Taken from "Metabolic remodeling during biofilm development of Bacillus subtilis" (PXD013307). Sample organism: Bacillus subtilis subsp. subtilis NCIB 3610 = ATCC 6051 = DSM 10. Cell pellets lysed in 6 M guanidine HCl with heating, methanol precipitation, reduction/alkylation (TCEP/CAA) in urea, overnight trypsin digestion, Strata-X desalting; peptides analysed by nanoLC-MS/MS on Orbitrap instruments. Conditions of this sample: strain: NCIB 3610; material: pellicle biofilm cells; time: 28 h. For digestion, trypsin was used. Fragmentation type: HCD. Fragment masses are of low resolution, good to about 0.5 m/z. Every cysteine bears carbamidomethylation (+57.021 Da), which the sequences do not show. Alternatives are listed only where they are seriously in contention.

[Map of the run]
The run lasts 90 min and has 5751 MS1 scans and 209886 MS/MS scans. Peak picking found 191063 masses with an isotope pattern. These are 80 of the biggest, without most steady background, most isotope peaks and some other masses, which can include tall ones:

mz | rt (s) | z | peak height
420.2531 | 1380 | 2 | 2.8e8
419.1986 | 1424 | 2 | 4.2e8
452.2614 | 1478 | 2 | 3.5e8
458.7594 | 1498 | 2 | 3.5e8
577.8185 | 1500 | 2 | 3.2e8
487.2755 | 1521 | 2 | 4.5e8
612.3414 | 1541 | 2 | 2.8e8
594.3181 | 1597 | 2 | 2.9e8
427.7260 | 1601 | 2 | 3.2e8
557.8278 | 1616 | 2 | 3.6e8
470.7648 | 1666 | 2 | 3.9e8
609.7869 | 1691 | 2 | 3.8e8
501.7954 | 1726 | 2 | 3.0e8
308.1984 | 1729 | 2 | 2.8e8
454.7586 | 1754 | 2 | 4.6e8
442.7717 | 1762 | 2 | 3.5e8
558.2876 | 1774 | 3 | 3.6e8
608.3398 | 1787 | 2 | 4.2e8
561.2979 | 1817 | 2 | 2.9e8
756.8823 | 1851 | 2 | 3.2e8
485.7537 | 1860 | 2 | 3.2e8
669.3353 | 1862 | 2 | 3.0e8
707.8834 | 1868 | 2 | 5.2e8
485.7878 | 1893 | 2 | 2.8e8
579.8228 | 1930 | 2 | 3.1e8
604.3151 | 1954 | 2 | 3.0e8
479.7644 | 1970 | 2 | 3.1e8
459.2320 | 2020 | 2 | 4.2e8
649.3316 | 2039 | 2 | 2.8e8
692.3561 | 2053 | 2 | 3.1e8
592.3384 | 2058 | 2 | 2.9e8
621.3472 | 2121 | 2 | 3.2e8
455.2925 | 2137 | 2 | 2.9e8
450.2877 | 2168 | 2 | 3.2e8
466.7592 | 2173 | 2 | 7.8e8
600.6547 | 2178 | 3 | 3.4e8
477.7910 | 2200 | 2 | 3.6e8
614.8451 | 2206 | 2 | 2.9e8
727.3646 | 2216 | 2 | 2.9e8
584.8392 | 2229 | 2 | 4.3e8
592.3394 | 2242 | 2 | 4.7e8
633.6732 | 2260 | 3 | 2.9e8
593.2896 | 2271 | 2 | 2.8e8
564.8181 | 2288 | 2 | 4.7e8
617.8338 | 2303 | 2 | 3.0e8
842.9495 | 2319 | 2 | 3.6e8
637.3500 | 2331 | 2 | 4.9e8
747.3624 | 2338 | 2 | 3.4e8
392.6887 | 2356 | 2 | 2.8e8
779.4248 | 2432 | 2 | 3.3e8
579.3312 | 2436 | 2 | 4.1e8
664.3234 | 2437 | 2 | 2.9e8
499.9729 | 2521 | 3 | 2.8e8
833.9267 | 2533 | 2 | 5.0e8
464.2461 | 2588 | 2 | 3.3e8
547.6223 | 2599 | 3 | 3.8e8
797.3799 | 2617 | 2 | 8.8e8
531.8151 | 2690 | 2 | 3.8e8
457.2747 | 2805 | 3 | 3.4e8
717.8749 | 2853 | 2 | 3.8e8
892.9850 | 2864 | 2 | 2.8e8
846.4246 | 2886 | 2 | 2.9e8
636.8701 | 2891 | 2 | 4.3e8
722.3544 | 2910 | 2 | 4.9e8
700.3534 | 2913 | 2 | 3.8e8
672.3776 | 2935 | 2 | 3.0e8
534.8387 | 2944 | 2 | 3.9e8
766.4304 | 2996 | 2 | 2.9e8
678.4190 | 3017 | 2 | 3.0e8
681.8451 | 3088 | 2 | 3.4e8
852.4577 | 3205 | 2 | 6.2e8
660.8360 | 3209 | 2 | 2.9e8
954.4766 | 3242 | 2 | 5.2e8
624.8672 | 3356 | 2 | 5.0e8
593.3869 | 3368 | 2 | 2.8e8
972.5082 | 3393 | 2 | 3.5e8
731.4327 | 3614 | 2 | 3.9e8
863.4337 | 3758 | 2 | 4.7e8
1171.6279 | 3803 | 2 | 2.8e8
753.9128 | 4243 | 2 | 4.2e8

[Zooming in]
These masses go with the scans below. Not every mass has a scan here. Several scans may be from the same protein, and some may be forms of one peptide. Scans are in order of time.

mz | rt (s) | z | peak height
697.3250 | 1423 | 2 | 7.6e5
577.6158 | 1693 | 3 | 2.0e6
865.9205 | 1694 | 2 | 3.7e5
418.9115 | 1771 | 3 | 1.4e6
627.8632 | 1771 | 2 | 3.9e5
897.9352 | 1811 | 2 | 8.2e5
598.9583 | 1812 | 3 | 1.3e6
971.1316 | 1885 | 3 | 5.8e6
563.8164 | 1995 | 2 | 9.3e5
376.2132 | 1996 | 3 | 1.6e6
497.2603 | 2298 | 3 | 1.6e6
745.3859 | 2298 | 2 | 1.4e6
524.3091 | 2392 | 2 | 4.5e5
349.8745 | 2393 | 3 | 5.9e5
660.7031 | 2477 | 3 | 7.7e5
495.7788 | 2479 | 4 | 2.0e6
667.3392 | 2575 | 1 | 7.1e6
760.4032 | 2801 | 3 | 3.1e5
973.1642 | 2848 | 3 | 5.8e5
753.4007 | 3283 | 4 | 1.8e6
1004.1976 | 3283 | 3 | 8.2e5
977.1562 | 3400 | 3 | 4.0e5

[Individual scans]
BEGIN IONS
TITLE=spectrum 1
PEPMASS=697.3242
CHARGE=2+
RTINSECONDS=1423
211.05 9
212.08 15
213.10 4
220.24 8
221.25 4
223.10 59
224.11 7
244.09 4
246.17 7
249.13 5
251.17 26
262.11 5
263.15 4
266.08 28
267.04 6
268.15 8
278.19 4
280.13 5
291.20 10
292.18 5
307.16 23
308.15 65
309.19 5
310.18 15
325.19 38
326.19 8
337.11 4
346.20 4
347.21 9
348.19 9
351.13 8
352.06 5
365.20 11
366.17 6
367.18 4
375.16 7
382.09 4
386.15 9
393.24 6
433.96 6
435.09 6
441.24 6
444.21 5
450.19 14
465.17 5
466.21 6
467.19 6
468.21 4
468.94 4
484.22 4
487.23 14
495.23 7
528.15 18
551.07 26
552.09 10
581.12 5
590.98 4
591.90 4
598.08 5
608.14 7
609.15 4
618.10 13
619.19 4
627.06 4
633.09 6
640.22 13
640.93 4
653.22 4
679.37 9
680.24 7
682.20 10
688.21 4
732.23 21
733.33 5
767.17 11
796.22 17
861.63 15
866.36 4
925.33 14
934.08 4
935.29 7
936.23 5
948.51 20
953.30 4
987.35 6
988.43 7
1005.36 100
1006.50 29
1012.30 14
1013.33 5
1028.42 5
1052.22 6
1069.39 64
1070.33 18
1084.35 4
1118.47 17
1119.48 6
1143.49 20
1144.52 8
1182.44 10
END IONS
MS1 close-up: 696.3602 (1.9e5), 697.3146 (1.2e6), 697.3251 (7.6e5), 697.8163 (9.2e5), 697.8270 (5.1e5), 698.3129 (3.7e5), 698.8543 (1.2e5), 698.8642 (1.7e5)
Explained peaks:
310.18: y2 +YK
441.24: y3 +M
528.15: y4 +S
450.19: y8²⁺
1028.42: y9 +E
1143.49: y10 +D
251.17: b2 +HI
495.23: b4 +DE
653.22: b6 +GT
767.17: b7 +N
866.36: b8 +V
953.30: b9 +S
1084.35: b10 +M
348.19: b3-H2O
223.10: a2
1144.52: y10 13C
Matches:
#1 HIDEGTNVSMYK | 0.99
From: Putative hydro-lyase YcsI (ycsI, P42966)

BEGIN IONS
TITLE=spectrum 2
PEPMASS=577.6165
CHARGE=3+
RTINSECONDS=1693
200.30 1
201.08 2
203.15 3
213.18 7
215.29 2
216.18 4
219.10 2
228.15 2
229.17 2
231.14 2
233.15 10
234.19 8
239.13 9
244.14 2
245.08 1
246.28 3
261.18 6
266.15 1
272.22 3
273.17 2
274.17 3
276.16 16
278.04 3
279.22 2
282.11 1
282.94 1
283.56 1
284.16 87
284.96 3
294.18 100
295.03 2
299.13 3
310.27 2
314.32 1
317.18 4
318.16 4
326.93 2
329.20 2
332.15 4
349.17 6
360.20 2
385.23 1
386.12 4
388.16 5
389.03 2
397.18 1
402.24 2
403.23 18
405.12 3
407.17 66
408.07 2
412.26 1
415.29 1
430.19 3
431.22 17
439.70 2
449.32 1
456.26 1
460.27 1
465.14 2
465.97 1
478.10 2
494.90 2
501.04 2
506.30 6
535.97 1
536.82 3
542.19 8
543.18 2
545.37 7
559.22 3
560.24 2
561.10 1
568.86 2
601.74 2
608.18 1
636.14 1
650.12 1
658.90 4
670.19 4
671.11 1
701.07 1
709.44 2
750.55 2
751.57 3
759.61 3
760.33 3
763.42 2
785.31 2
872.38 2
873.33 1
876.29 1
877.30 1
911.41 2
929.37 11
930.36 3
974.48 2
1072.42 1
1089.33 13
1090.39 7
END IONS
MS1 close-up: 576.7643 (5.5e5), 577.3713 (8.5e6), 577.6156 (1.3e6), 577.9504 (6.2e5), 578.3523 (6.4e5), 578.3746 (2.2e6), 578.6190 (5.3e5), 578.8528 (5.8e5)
Explained peaks:
274.17: y2 +VR
405.12: y3 +M
542.19: y4 +H
670.19: y5 +Q
929.37: y8 +GSD
1089.33: y9 +C
545.37: y9²⁺
601.74: y10²⁺ +I
658.90: y11²⁺ +N
213.18: b2 +VI
430.19: b8²⁺
388.16: y3-NH3
543.18: y4 13C
671.11: y5 13C
930.36: y8 13C
1090.39: y9 13C
Matches:
#1 VITTNICGSDQHMVR | 0.90
From: Glutathione-independent formaldehyde dehydrogenase (yycR, Q45604)

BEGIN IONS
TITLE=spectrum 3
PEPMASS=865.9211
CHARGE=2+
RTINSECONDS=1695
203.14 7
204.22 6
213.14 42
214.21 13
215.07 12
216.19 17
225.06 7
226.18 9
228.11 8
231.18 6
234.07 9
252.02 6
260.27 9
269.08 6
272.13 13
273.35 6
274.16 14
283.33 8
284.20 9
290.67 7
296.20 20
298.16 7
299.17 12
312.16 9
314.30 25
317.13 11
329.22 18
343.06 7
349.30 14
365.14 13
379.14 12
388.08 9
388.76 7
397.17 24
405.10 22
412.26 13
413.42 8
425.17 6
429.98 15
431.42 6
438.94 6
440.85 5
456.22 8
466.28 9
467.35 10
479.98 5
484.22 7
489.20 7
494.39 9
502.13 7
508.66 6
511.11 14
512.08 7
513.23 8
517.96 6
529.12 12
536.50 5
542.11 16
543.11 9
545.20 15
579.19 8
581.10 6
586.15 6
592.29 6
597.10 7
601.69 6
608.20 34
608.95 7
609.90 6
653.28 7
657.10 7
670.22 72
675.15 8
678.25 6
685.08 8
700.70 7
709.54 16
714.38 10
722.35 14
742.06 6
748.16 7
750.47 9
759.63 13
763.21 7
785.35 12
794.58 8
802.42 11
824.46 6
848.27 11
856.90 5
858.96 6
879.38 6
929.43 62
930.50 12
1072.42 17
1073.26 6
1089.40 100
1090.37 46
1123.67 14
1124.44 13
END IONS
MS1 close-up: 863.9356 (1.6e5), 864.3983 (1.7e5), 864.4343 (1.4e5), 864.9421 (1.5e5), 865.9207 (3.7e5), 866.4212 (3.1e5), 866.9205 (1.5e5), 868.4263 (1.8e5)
The same neutral mass as scan 2, in a different charge state and at about the same time. Recurring here: that scan's b2, y2, y3, y4, y5, y8, y9 and y9²⁺.
Explained peaks:
274.16: y2 +VR
405.10: y3 +M
542.11: y4 +H
670.22: y5 +Q
785.35: y6 +D
929.43: y8 +GS
1089.40: y9 +C
545.20: y9²⁺
709.54: y12²⁺ +TNI
213.14: b2 +VI
314.30: b3 +T
529.12: b5 +TN
802.42: b7 +IC
388.08: y3-NH3
653.28: y5-NH3
1072.42: y9-NH3
296.20: b3-H2O
397.17: b4-H2O
511.11: b5-H2O
930.50: y8 13C
1073.26: y9-NH3 13C
1090.37: y9 13C
Matches:
#1 VITTNICGSDQHMVR | 0.99
From: Glutathione-independent formaldehyde dehydrogenase (yycR, Q45604)

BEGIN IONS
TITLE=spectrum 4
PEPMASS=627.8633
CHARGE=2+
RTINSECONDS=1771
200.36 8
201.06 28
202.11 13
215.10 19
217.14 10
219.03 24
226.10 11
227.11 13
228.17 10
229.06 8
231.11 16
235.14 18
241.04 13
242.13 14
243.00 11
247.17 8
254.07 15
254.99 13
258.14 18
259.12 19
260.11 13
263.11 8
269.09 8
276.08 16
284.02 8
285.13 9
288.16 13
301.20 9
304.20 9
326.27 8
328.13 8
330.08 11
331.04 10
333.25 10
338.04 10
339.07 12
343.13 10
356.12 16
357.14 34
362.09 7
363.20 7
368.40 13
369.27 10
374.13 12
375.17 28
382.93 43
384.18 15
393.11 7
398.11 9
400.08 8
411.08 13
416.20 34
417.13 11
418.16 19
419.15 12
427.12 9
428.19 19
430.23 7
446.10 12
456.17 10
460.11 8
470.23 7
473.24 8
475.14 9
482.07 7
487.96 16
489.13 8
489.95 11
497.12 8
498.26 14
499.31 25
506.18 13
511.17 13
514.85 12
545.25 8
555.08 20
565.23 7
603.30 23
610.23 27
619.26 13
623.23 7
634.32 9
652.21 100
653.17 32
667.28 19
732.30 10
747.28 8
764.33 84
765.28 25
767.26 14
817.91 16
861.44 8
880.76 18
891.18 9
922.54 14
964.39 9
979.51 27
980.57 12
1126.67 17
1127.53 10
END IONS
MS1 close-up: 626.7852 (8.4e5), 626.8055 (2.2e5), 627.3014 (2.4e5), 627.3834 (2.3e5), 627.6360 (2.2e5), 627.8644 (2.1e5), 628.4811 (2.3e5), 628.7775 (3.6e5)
Explained peaks:
418.16: y4
652.21: y6 +PH
767.26: y7 +D
979.51: y9 +VI
1126.67: y10 +F
276.08: b2 +KF
375.17: b3 +V
603.30: b5 +ID
242.13: y2-H2O
269.09: y5-H2O²⁺
258.14: b2-H2O
259.12: b2-NH3
357.14: b3-H2O
470.23: b4-H2O
460.11: a4
653.17: y6 13C
980.57: y9 13C
1127.53: y10 13C
Matches:
#1 KFVIDPHGTLK | 0.99
From: Glutathione-independent formaldehyde dehydrogenase (yycR, Q45604)

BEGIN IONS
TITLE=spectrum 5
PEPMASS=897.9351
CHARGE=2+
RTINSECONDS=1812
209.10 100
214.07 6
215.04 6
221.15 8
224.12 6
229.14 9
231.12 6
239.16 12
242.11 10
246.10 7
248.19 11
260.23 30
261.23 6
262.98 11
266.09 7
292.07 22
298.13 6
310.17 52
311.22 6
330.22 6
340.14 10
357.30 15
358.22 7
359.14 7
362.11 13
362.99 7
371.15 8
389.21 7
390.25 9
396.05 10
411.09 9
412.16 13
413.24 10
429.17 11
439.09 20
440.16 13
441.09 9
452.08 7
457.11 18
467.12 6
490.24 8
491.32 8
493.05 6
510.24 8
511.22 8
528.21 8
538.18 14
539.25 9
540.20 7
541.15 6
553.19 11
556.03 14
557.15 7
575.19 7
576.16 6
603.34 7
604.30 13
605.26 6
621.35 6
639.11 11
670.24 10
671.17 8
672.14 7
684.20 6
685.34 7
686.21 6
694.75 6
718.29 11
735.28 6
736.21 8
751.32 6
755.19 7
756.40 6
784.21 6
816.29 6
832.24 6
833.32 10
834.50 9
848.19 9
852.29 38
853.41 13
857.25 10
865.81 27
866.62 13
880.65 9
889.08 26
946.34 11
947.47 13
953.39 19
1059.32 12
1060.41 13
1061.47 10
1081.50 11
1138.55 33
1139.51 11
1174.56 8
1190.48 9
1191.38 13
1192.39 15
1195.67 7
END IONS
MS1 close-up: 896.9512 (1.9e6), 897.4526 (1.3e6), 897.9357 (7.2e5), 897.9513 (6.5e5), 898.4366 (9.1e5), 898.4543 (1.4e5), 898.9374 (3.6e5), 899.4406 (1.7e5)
Explained peaks:
452.08: y3 +YNR
553.19: y4 +T
684.20: y5 +M
755.19: y6 +A
852.29: y7 +P
953.39: y8 +T
1081.50: y9 +Q
1138.55: y10 +G
209.10: b2 +AH
310.17: b3 +T
457.11: b4 +F
292.07: b3-H2O
439.09: b4-H2O
538.18: b5-H2O
429.17: a4
528.21: a5
889.08: p-H2O²⁺
853.41: y7 13C
1139.51: y10 13C
Matches:
#1 AHTFVTGQTPAMTYNR | 0.99
From: Glutathione-independent formaldehyde dehydrogenase (yycR, Q45604)

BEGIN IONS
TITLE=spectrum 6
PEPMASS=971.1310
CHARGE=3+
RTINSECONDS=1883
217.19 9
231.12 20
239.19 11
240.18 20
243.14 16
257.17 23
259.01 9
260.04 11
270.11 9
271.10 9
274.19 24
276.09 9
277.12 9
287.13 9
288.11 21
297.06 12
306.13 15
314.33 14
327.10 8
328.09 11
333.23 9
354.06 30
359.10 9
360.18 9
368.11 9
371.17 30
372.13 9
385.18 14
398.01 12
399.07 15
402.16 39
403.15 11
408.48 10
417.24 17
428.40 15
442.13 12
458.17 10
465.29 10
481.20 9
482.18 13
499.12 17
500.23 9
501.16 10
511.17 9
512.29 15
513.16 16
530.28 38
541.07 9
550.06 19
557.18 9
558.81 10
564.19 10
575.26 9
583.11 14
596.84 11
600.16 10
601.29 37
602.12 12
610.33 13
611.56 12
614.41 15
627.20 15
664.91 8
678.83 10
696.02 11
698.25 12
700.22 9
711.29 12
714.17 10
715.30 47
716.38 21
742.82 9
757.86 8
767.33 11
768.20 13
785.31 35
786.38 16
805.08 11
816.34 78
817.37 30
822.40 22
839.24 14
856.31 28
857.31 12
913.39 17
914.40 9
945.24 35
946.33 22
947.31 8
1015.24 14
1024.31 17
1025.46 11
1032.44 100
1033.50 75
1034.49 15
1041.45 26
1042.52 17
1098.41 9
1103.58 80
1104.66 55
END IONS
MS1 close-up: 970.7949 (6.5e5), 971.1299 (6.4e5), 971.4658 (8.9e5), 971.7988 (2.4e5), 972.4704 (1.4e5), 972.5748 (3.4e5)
Explained peaks:
274.19: y2 +VR
402.16: y3 +Q
530.28: y4 +Q
601.29: y5 +A
715.30: y6 +N
816.34: y7 +T
945.24: y8 +E
1032.44: y9 +S
1103.58: y10 +A
371.17: b3 +KQN
499.12: b4 +Q
627.20: b5 +Q
785.31: b7 +SA
856.31: b8 +A
913.39: b9 +G
1041.45: b10 +Q
385.18: y3-NH3
481.20: b4-H2O
482.18: b4-NH3
767.33: b7-H2O
1098.41: b11 or b21²⁺
372.13: b3 13C
403.15: y3 13C
602.12: y5 13C
716.38: y6 13C
786.38: b7 13C
817.37: y7 13C
857.31: b8 13C
914.40: b9 13C
946.33: y8 13C
1033.50: y9 13C
1042.52: b10 13C
1104.66: y10 13C
Matches:
#1 KQNQQSAAGQGQFGTEFASETNAQQVR selected as M+1 | 0.90
From: Small, acid-soluble spore protein gamma-type (sspE, P07784)

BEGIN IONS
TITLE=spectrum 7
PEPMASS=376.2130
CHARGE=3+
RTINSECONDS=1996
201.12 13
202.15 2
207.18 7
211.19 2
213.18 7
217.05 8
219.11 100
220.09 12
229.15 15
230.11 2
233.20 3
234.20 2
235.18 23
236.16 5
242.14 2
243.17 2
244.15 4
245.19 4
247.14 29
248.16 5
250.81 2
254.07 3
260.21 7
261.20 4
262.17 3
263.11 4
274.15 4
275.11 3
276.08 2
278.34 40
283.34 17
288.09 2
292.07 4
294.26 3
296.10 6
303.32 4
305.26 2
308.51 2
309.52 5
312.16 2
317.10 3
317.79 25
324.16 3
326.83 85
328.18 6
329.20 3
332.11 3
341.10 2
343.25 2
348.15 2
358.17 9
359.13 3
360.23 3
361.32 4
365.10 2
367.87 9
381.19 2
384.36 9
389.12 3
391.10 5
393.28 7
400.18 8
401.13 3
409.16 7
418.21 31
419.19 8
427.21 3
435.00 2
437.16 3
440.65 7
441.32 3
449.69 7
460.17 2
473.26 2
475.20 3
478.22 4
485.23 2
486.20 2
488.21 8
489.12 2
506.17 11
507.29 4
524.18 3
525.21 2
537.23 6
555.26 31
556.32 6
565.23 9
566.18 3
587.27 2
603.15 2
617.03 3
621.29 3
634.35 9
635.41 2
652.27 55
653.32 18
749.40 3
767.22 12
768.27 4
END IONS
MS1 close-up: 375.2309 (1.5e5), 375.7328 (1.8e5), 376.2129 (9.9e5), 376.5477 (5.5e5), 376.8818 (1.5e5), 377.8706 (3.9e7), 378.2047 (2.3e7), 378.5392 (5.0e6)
Compared with scan 4, this peptide measures about 128.09 Da lighter. Recurring here: that scan's y4, y6 and y7. Shifted by that mass: scan 4's b3 to 247.14 (b2 here), b5 to 475.20 (b4 here).
Explained peaks:
260.21: y2 +LK
418.21: y4 +GT
555.26: y5 +H
278.34: y5²⁺
652.27: y6 +P
326.83: y6²⁺
767.22: y7 +D
384.36: y7²⁺
247.14: b2 +FV
475.20: b4 +ID
400.18: y4-H2O
634.35: y6-H2O
317.79: y6-H2O²⁺
229.15: b2-H2O
219.11: a2
401.13: y4-H2O 13C
419.19: y4 13C
556.32: y5 13C
635.41: y6-H2O 13C
653.32: y6 13C
768.27: y7 13C
Matches:
#1 FVIDPHGTLK | 0.99
From: Glutathione-independent formaldehyde dehydrogenase (yycR, Q45604)

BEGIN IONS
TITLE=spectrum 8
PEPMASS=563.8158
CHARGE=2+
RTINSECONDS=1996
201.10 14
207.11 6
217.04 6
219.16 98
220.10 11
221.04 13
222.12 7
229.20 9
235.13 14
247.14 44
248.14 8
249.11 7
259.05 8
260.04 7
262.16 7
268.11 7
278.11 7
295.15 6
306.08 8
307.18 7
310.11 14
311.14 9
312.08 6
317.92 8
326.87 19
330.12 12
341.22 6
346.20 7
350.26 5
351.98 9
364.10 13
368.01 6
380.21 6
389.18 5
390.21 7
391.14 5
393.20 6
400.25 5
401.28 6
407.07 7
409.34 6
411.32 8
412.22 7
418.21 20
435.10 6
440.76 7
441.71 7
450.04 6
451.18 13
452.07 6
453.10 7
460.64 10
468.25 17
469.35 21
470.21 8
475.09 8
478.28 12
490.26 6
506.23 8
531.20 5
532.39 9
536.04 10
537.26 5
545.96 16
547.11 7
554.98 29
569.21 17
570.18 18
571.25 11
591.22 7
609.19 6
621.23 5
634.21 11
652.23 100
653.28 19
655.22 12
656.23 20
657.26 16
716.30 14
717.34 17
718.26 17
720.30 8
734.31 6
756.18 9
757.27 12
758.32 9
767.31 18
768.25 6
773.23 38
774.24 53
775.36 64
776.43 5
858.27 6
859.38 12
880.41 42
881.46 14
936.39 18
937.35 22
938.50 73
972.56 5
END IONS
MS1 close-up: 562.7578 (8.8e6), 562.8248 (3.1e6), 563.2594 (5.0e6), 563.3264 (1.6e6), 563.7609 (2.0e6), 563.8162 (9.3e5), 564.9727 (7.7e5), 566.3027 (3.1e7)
The same neutral mass as scan 7, at another charge and at about the same time. Recurring here: scan 7's b2, b4, y4, y5²⁺, y6 and y7.
Explained peaks:
418.21: y4
278.11: y5²⁺ +H
652.23: y6 +P
767.31: y7 +D
880.41: y8 +I
247.14: b2 +FV
475.09: b4 +ID
400.25: y4-H2O
219.16: a2
554.98: p-H2O²⁺
653.28: y6 13C
768.25: y7 13C
881.46: y8 13C
Matches:
#1 FVIDPHGTLK | 0.99
From: Glutathione-independent formaldehyde dehydrogenase (yycR, Q45604)

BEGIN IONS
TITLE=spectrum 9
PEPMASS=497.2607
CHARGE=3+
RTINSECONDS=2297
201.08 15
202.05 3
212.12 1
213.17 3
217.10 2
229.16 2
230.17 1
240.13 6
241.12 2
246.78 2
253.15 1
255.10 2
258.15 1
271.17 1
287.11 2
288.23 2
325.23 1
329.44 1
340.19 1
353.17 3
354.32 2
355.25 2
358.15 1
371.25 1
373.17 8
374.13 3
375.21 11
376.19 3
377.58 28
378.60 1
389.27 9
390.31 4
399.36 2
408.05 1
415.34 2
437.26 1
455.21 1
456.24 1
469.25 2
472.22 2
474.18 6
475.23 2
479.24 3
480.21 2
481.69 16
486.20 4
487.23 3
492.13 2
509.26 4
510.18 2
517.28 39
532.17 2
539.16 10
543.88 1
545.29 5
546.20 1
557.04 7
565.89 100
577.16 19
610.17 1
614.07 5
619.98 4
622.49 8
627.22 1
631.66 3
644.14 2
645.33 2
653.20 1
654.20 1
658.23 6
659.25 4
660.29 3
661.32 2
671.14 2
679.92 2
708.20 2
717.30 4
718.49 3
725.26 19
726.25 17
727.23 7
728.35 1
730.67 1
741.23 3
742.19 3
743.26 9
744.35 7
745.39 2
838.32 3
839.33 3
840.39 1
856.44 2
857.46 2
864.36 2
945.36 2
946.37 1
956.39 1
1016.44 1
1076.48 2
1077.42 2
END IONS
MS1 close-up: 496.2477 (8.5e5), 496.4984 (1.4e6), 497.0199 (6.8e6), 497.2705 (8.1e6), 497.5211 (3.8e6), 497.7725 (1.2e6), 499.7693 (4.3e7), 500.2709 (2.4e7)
Explained peaks:
288.23: y2 +IR
375.21: y3 +S
474.18: y4 +V
545.29: y5 +A
717.30: y7 +GD
1076.48: y10 +PDF
539.16: y10²⁺
229.16: b2 +DL
945.36: b9
201.08: a2
481.69: y9-NH3²⁺ or y9-H2O²⁺
376.19: y3 13C
475.23: y4 13C
546.20: y5 13C
946.37: b9 13C
Matches:
#1 DLGKPDFGDAVSIR | 0.99
From: Putative hydro-lyase YcsI (ycsI, P42966)

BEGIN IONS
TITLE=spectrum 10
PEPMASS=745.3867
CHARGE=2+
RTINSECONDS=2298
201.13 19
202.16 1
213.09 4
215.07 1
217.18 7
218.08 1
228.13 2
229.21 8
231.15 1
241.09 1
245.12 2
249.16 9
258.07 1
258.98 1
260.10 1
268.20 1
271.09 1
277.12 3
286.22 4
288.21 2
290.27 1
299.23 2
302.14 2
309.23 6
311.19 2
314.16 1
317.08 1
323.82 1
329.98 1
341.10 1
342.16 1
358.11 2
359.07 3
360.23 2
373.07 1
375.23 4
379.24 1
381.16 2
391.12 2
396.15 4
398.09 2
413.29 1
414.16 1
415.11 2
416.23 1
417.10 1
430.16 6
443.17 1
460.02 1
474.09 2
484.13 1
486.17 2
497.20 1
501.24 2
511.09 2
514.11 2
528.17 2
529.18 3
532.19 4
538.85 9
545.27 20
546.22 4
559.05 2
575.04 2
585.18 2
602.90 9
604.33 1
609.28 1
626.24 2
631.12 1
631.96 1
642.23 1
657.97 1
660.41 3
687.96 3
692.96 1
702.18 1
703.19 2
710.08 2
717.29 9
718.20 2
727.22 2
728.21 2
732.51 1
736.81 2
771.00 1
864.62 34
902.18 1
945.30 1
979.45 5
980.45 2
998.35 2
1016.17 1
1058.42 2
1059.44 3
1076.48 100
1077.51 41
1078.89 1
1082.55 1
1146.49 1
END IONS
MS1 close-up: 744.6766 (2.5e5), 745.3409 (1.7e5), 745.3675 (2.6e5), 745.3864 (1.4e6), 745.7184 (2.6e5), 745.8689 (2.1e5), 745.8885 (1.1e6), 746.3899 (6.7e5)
Same neutral mass as scan 9, in a different charge state and at about the same time. Recurring here: that scan's b2, y3, y4, y5, y7, y10 and y10²⁺.
Explained peaks:
375.23: y3 +SIR
474.09: y4 +V
545.27: y5 +A
660.41: y6 +D
717.29: y7 +G
864.62: y8 +F
979.45: y9 +D
1076.48: y10 +P
538.85: y10²⁺
602.90: y11²⁺ +K
687.96: y13²⁺ +LG
229.21: b2 +DL
286.22: b3 +G
1059.44: y10-NH3
396.15: b4-H2O
201.13: a2
546.22: y5 13C
718.20: y7 13C
980.45: y9 13C
1077.51: y10 13C
Matches:
#1 DLGKPDFGDAVSIR | 0.99
From: Putative hydro-lyase YcsI (ycsI, P42966)

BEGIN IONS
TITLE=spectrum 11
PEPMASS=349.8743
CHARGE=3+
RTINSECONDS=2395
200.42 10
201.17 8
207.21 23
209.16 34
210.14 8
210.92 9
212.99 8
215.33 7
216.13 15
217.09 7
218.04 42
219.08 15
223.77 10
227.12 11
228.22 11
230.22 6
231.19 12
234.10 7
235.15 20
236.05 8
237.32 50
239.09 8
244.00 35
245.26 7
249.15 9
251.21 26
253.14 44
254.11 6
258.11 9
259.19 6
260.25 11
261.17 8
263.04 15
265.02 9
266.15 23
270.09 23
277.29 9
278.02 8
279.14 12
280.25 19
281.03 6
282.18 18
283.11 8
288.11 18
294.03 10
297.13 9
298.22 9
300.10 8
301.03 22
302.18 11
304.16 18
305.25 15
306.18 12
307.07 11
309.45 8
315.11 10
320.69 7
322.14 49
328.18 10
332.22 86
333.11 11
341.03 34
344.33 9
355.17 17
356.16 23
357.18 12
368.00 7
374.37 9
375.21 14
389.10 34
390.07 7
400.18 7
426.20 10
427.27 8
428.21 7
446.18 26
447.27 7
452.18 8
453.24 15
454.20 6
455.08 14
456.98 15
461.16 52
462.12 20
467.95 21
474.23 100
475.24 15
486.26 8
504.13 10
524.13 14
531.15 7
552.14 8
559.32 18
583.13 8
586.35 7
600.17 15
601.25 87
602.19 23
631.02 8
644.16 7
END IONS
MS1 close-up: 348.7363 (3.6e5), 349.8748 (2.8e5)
Explained peaks:
218.04: y2 +AK
461.16: y4 +GW
231.19: y4²⁺
467.95: y8²⁺
270.09: b2 +IR
209.16: b3²⁺ +F
474.23: b4 +G
400.18: b3-NH3
389.10: a3
462.12: y4 13C
475.24: b4 13C
Matches:
#1 IRFGLGWAK | 0.98
From: Glutathione-independent formaldehyde dehydrogenase (yycR, Q45604)

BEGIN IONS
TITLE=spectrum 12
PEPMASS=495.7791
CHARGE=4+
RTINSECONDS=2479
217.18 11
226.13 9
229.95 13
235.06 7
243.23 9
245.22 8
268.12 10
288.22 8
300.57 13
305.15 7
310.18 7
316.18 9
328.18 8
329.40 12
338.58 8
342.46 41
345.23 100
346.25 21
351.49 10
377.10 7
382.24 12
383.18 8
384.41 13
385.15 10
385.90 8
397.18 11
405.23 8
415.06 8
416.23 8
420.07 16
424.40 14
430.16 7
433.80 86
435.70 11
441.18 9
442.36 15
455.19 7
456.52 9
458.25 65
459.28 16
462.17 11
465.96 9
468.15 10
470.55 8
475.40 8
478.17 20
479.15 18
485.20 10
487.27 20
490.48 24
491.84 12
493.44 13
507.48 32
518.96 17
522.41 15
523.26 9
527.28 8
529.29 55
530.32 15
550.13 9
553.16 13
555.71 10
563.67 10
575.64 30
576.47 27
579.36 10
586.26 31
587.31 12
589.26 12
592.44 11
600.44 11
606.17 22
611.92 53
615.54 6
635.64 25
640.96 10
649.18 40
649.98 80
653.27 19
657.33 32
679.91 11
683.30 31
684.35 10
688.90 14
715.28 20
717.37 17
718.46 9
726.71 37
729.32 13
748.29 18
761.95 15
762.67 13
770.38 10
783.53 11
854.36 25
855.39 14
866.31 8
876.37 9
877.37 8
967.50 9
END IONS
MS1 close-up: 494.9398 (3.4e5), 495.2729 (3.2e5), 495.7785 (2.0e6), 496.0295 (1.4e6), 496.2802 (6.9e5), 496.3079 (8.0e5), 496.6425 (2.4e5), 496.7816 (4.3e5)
Explained peaks:
288.22: y2 +IR
345.23: y3 +G
458.25: y4 +I
529.29: y5 +A
586.26: y6 +G
683.30: y7 +P
854.36: y9 +GN
967.50: y10 +I
783.53: y16²⁺
611.92: y19³⁺ +PAV
316.18: b3 +FPA
305.15: b6²⁺ +VHG
382.24: b8²⁺ +GP
876.37: b9 +I
507.48: b10²⁺ +H
592.44: b12²⁺ +IG
649.18: b13²⁺ +N
726.71: b15²⁺ +PG
761.95: b16²⁺ +A
328.18: y3-NH3
441.18: y4-NH3
397.18: b4-H2O
459.28: y4 13C
530.32: y5 13C
587.31: y6 13C
684.35: y7 13C
855.39: y9 13C
Matches:
#1 FPAVHGGPIHIGNPGAIGIR | 0.99
From: Putative hydro-lyase YcsI (ycsI, P42966)

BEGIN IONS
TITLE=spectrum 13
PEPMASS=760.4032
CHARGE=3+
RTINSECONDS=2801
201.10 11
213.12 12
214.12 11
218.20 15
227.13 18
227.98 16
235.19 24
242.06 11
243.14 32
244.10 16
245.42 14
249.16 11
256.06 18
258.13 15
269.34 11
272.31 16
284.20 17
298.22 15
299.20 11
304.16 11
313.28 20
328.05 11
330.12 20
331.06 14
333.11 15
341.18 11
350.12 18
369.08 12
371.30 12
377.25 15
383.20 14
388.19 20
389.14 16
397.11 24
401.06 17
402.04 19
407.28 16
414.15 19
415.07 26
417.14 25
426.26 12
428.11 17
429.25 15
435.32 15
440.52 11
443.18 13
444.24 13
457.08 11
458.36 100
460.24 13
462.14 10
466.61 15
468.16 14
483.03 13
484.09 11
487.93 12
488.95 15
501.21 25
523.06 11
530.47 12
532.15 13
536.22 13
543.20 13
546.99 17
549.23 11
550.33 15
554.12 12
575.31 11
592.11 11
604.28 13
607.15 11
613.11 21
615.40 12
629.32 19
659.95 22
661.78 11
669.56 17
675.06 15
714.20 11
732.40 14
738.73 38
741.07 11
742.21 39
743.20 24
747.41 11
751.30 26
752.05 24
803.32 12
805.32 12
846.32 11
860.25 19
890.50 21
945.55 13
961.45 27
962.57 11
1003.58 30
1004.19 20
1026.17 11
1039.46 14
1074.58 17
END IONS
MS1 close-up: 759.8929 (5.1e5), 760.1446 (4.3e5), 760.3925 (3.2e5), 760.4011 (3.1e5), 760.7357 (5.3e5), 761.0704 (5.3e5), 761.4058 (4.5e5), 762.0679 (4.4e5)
Explained peaks:
333.11: y3 +TGR
462.14: y4 +E
575.31: y5 +I
961.45: y9
1074.58: y10 +I
890.50: y17²⁺
1003.58: y19²⁺ +PE
371.30: b4
659.95: b13²⁺
738.73: b15²⁺ +TG
803.32: y7 or b16²⁺
962.57: y9 13C
Matches:
#1 TTAPEGLVLGHEITGEVIETGR | 0.95
From: Glutathione-independent formaldehyde dehydrogenase (yycR, Q45604)

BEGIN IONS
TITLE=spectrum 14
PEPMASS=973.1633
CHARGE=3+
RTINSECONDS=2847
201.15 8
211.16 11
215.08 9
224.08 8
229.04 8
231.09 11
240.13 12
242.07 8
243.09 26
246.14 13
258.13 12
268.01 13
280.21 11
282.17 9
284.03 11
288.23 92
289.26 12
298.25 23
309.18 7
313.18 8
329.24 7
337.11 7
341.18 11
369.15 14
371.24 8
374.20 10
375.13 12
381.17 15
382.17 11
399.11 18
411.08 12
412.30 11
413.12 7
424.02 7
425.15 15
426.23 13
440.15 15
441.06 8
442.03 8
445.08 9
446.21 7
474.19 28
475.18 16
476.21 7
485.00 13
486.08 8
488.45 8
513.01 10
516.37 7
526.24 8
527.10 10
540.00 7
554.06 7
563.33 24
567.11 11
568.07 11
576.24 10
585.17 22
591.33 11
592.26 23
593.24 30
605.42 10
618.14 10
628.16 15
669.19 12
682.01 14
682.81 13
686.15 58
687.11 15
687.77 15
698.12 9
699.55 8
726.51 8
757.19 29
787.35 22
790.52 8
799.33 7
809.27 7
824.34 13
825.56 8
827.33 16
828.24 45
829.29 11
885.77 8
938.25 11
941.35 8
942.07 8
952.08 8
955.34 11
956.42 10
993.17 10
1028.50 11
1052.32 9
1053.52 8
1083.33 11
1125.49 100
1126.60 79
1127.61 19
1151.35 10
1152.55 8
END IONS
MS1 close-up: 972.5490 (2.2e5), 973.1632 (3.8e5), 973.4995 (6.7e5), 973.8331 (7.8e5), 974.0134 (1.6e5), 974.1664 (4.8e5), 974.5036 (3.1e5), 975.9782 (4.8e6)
Explained peaks:
288.23: y2 +IR
474.19: y4 +AD
686.15: y6 +PD
757.19: y7 +A
828.24: y8 +A
941.35: y9 +L
1028.50: y10 +S
1125.49: y11 +P
243.09: b2 +NQ
371.24: b3 +K
628.16: b5 +PC
824.34: b7 +PV
1052.32: b9 +LD
1151.35: b10 +V
576.24: b10²⁺
669.19: y6-NH3
215.08: a2
687.11: y6 13C
829.29: y8 13C
1126.60: y11 13C
1152.55: b10 13C
Matches:
#1 NQKPCPVLDVTEAGSPVPSLAAPDADIR | 0.99
From: Putative hydro-lyase YcsI (ycsI, P42966)

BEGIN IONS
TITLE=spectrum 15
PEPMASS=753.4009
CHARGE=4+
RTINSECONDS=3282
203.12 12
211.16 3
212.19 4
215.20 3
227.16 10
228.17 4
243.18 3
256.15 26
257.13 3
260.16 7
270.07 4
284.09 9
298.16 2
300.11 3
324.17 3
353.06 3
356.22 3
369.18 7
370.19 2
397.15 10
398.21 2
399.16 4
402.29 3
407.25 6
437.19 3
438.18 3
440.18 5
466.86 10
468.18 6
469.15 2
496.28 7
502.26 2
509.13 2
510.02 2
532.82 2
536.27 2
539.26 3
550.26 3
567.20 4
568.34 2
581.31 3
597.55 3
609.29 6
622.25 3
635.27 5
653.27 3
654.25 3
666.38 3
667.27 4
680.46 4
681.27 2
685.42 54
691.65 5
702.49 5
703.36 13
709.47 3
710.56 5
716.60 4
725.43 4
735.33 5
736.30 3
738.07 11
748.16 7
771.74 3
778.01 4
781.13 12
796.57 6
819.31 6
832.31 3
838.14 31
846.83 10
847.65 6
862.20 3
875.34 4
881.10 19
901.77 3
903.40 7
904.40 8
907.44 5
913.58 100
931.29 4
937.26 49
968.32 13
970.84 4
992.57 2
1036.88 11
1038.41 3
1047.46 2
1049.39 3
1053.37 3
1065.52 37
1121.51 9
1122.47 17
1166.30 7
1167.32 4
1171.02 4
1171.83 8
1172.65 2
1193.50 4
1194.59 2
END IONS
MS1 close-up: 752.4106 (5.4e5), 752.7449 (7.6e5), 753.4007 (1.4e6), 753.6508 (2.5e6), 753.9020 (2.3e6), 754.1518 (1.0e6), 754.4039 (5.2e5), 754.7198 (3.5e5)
Explained peaks:
260.16: y2 +IK
407.25: y3 +F
536.27: y4 +E
703.36: y12²⁺
846.83: y15²⁺ +TGE
968.32: y17²⁺ +EI
1036.88: y18²⁺ +H
1065.52: y19²⁺ +G
1121.51: y20²⁺ +L
781.13: y21³⁺ +V
881.10: y24³⁺ +EGL
913.58: y25³⁺ +P
937.26: y26³⁺ +A
203.12: b2 +TT
685.42: y18-H2O³⁺
256.15: b3-H2O
838.14: y23³⁺ or y15-H2O²⁺
1122.47: b22-H2O²⁺ or b22-NH3²⁺
Matches:
#1 TTAPEGLVLGHEITGEVIETGRDVEFIK | 0.99
From: Glutathione-independent formaldehyde dehydrogenase (yycR, Q45604)

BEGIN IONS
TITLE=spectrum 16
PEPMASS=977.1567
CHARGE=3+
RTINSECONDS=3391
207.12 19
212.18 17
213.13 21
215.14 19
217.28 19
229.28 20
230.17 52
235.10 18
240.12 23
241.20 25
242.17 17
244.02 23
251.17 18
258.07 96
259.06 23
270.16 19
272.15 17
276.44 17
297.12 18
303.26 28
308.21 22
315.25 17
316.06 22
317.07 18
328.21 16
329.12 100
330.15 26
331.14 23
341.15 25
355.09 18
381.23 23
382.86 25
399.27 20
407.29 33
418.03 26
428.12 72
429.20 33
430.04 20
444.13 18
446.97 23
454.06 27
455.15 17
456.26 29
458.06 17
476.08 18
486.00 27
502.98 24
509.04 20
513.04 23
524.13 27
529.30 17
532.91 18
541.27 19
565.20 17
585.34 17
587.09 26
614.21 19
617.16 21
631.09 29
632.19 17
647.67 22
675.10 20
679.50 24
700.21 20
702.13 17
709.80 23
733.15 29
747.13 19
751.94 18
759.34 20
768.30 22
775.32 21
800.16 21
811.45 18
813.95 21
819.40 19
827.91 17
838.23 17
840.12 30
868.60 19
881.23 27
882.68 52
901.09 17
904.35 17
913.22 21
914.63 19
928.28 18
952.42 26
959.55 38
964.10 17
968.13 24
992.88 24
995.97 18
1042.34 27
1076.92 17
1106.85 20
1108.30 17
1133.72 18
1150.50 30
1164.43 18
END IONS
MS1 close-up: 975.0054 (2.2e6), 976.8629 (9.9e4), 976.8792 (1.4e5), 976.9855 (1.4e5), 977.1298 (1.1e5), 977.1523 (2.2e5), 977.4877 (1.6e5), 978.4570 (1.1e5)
Explained peaks: -
Matches: unassigned

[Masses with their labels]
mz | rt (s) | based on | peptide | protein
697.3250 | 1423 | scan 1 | HIDEGTNVSMYK | ycsI
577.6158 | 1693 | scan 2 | VITTNICGSDQHMVR | yycR
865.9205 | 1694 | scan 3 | VITTNICGSDQHMVR | yycR
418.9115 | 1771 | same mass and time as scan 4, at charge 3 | KFVIDPHGTLK | yycR
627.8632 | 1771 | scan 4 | KFVIDPHGTLK | yycR
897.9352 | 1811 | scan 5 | AHTFVTGQTPAMTYNR | yycR
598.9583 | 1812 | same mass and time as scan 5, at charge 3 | AHTFVTGQTPAMTYNR | yycR
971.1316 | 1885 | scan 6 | KQNQQSAAGQGQFGTEFASETNAQQVR selected as M+1 | sspE
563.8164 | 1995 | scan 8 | FVIDPHGTLK | yycR
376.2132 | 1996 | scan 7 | FVIDPHGTLK | yycR
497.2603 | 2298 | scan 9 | DLGKPDFGDAVSIR | ycsI
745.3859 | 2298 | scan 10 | DLGKPDFGDAVSIR | ycsI
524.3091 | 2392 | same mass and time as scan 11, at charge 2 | IRFGLGWAK | yycR
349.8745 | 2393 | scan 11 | IRFGLGWAK | yycR
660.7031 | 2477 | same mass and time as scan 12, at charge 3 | FPAVHGGPIHIGNPGAIGIR | ycsI
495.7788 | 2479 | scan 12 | FPAVHGGPIHIGNPGAIGIR | ycsI
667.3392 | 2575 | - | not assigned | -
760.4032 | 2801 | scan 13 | TTAPEGLVLGHEITGEVIETGR | yycR
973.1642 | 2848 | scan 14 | NQKPCPVLDVTEAGSPVPSLAAPDADIR | ycsI
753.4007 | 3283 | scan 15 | TTAPEGLVLGHEITGEVIETGRDVEFIK | yycR
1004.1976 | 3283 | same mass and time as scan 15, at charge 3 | TTAPEGLVLGHEITGEVIETGRDVEFIK | yycR
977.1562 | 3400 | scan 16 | not assigned | -

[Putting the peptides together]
- Scans 1, 9, 10, 12 and 14: 4 peptides of Putative hydro-lyase YcsI (ycsI, P42966). These scans cover residues 49-76, 129-140 and 177-210 of its 257 residues.
- Scans 2, 3, 4, 5, 7, 8, 11, 13 and 15: 7 peptides of Glutathione-independent formaldehyde dehydrogenase (yycR, Q45604). These scans cover residues 55-69, 72-99, 333-357 and 398-408 of its 408 residues.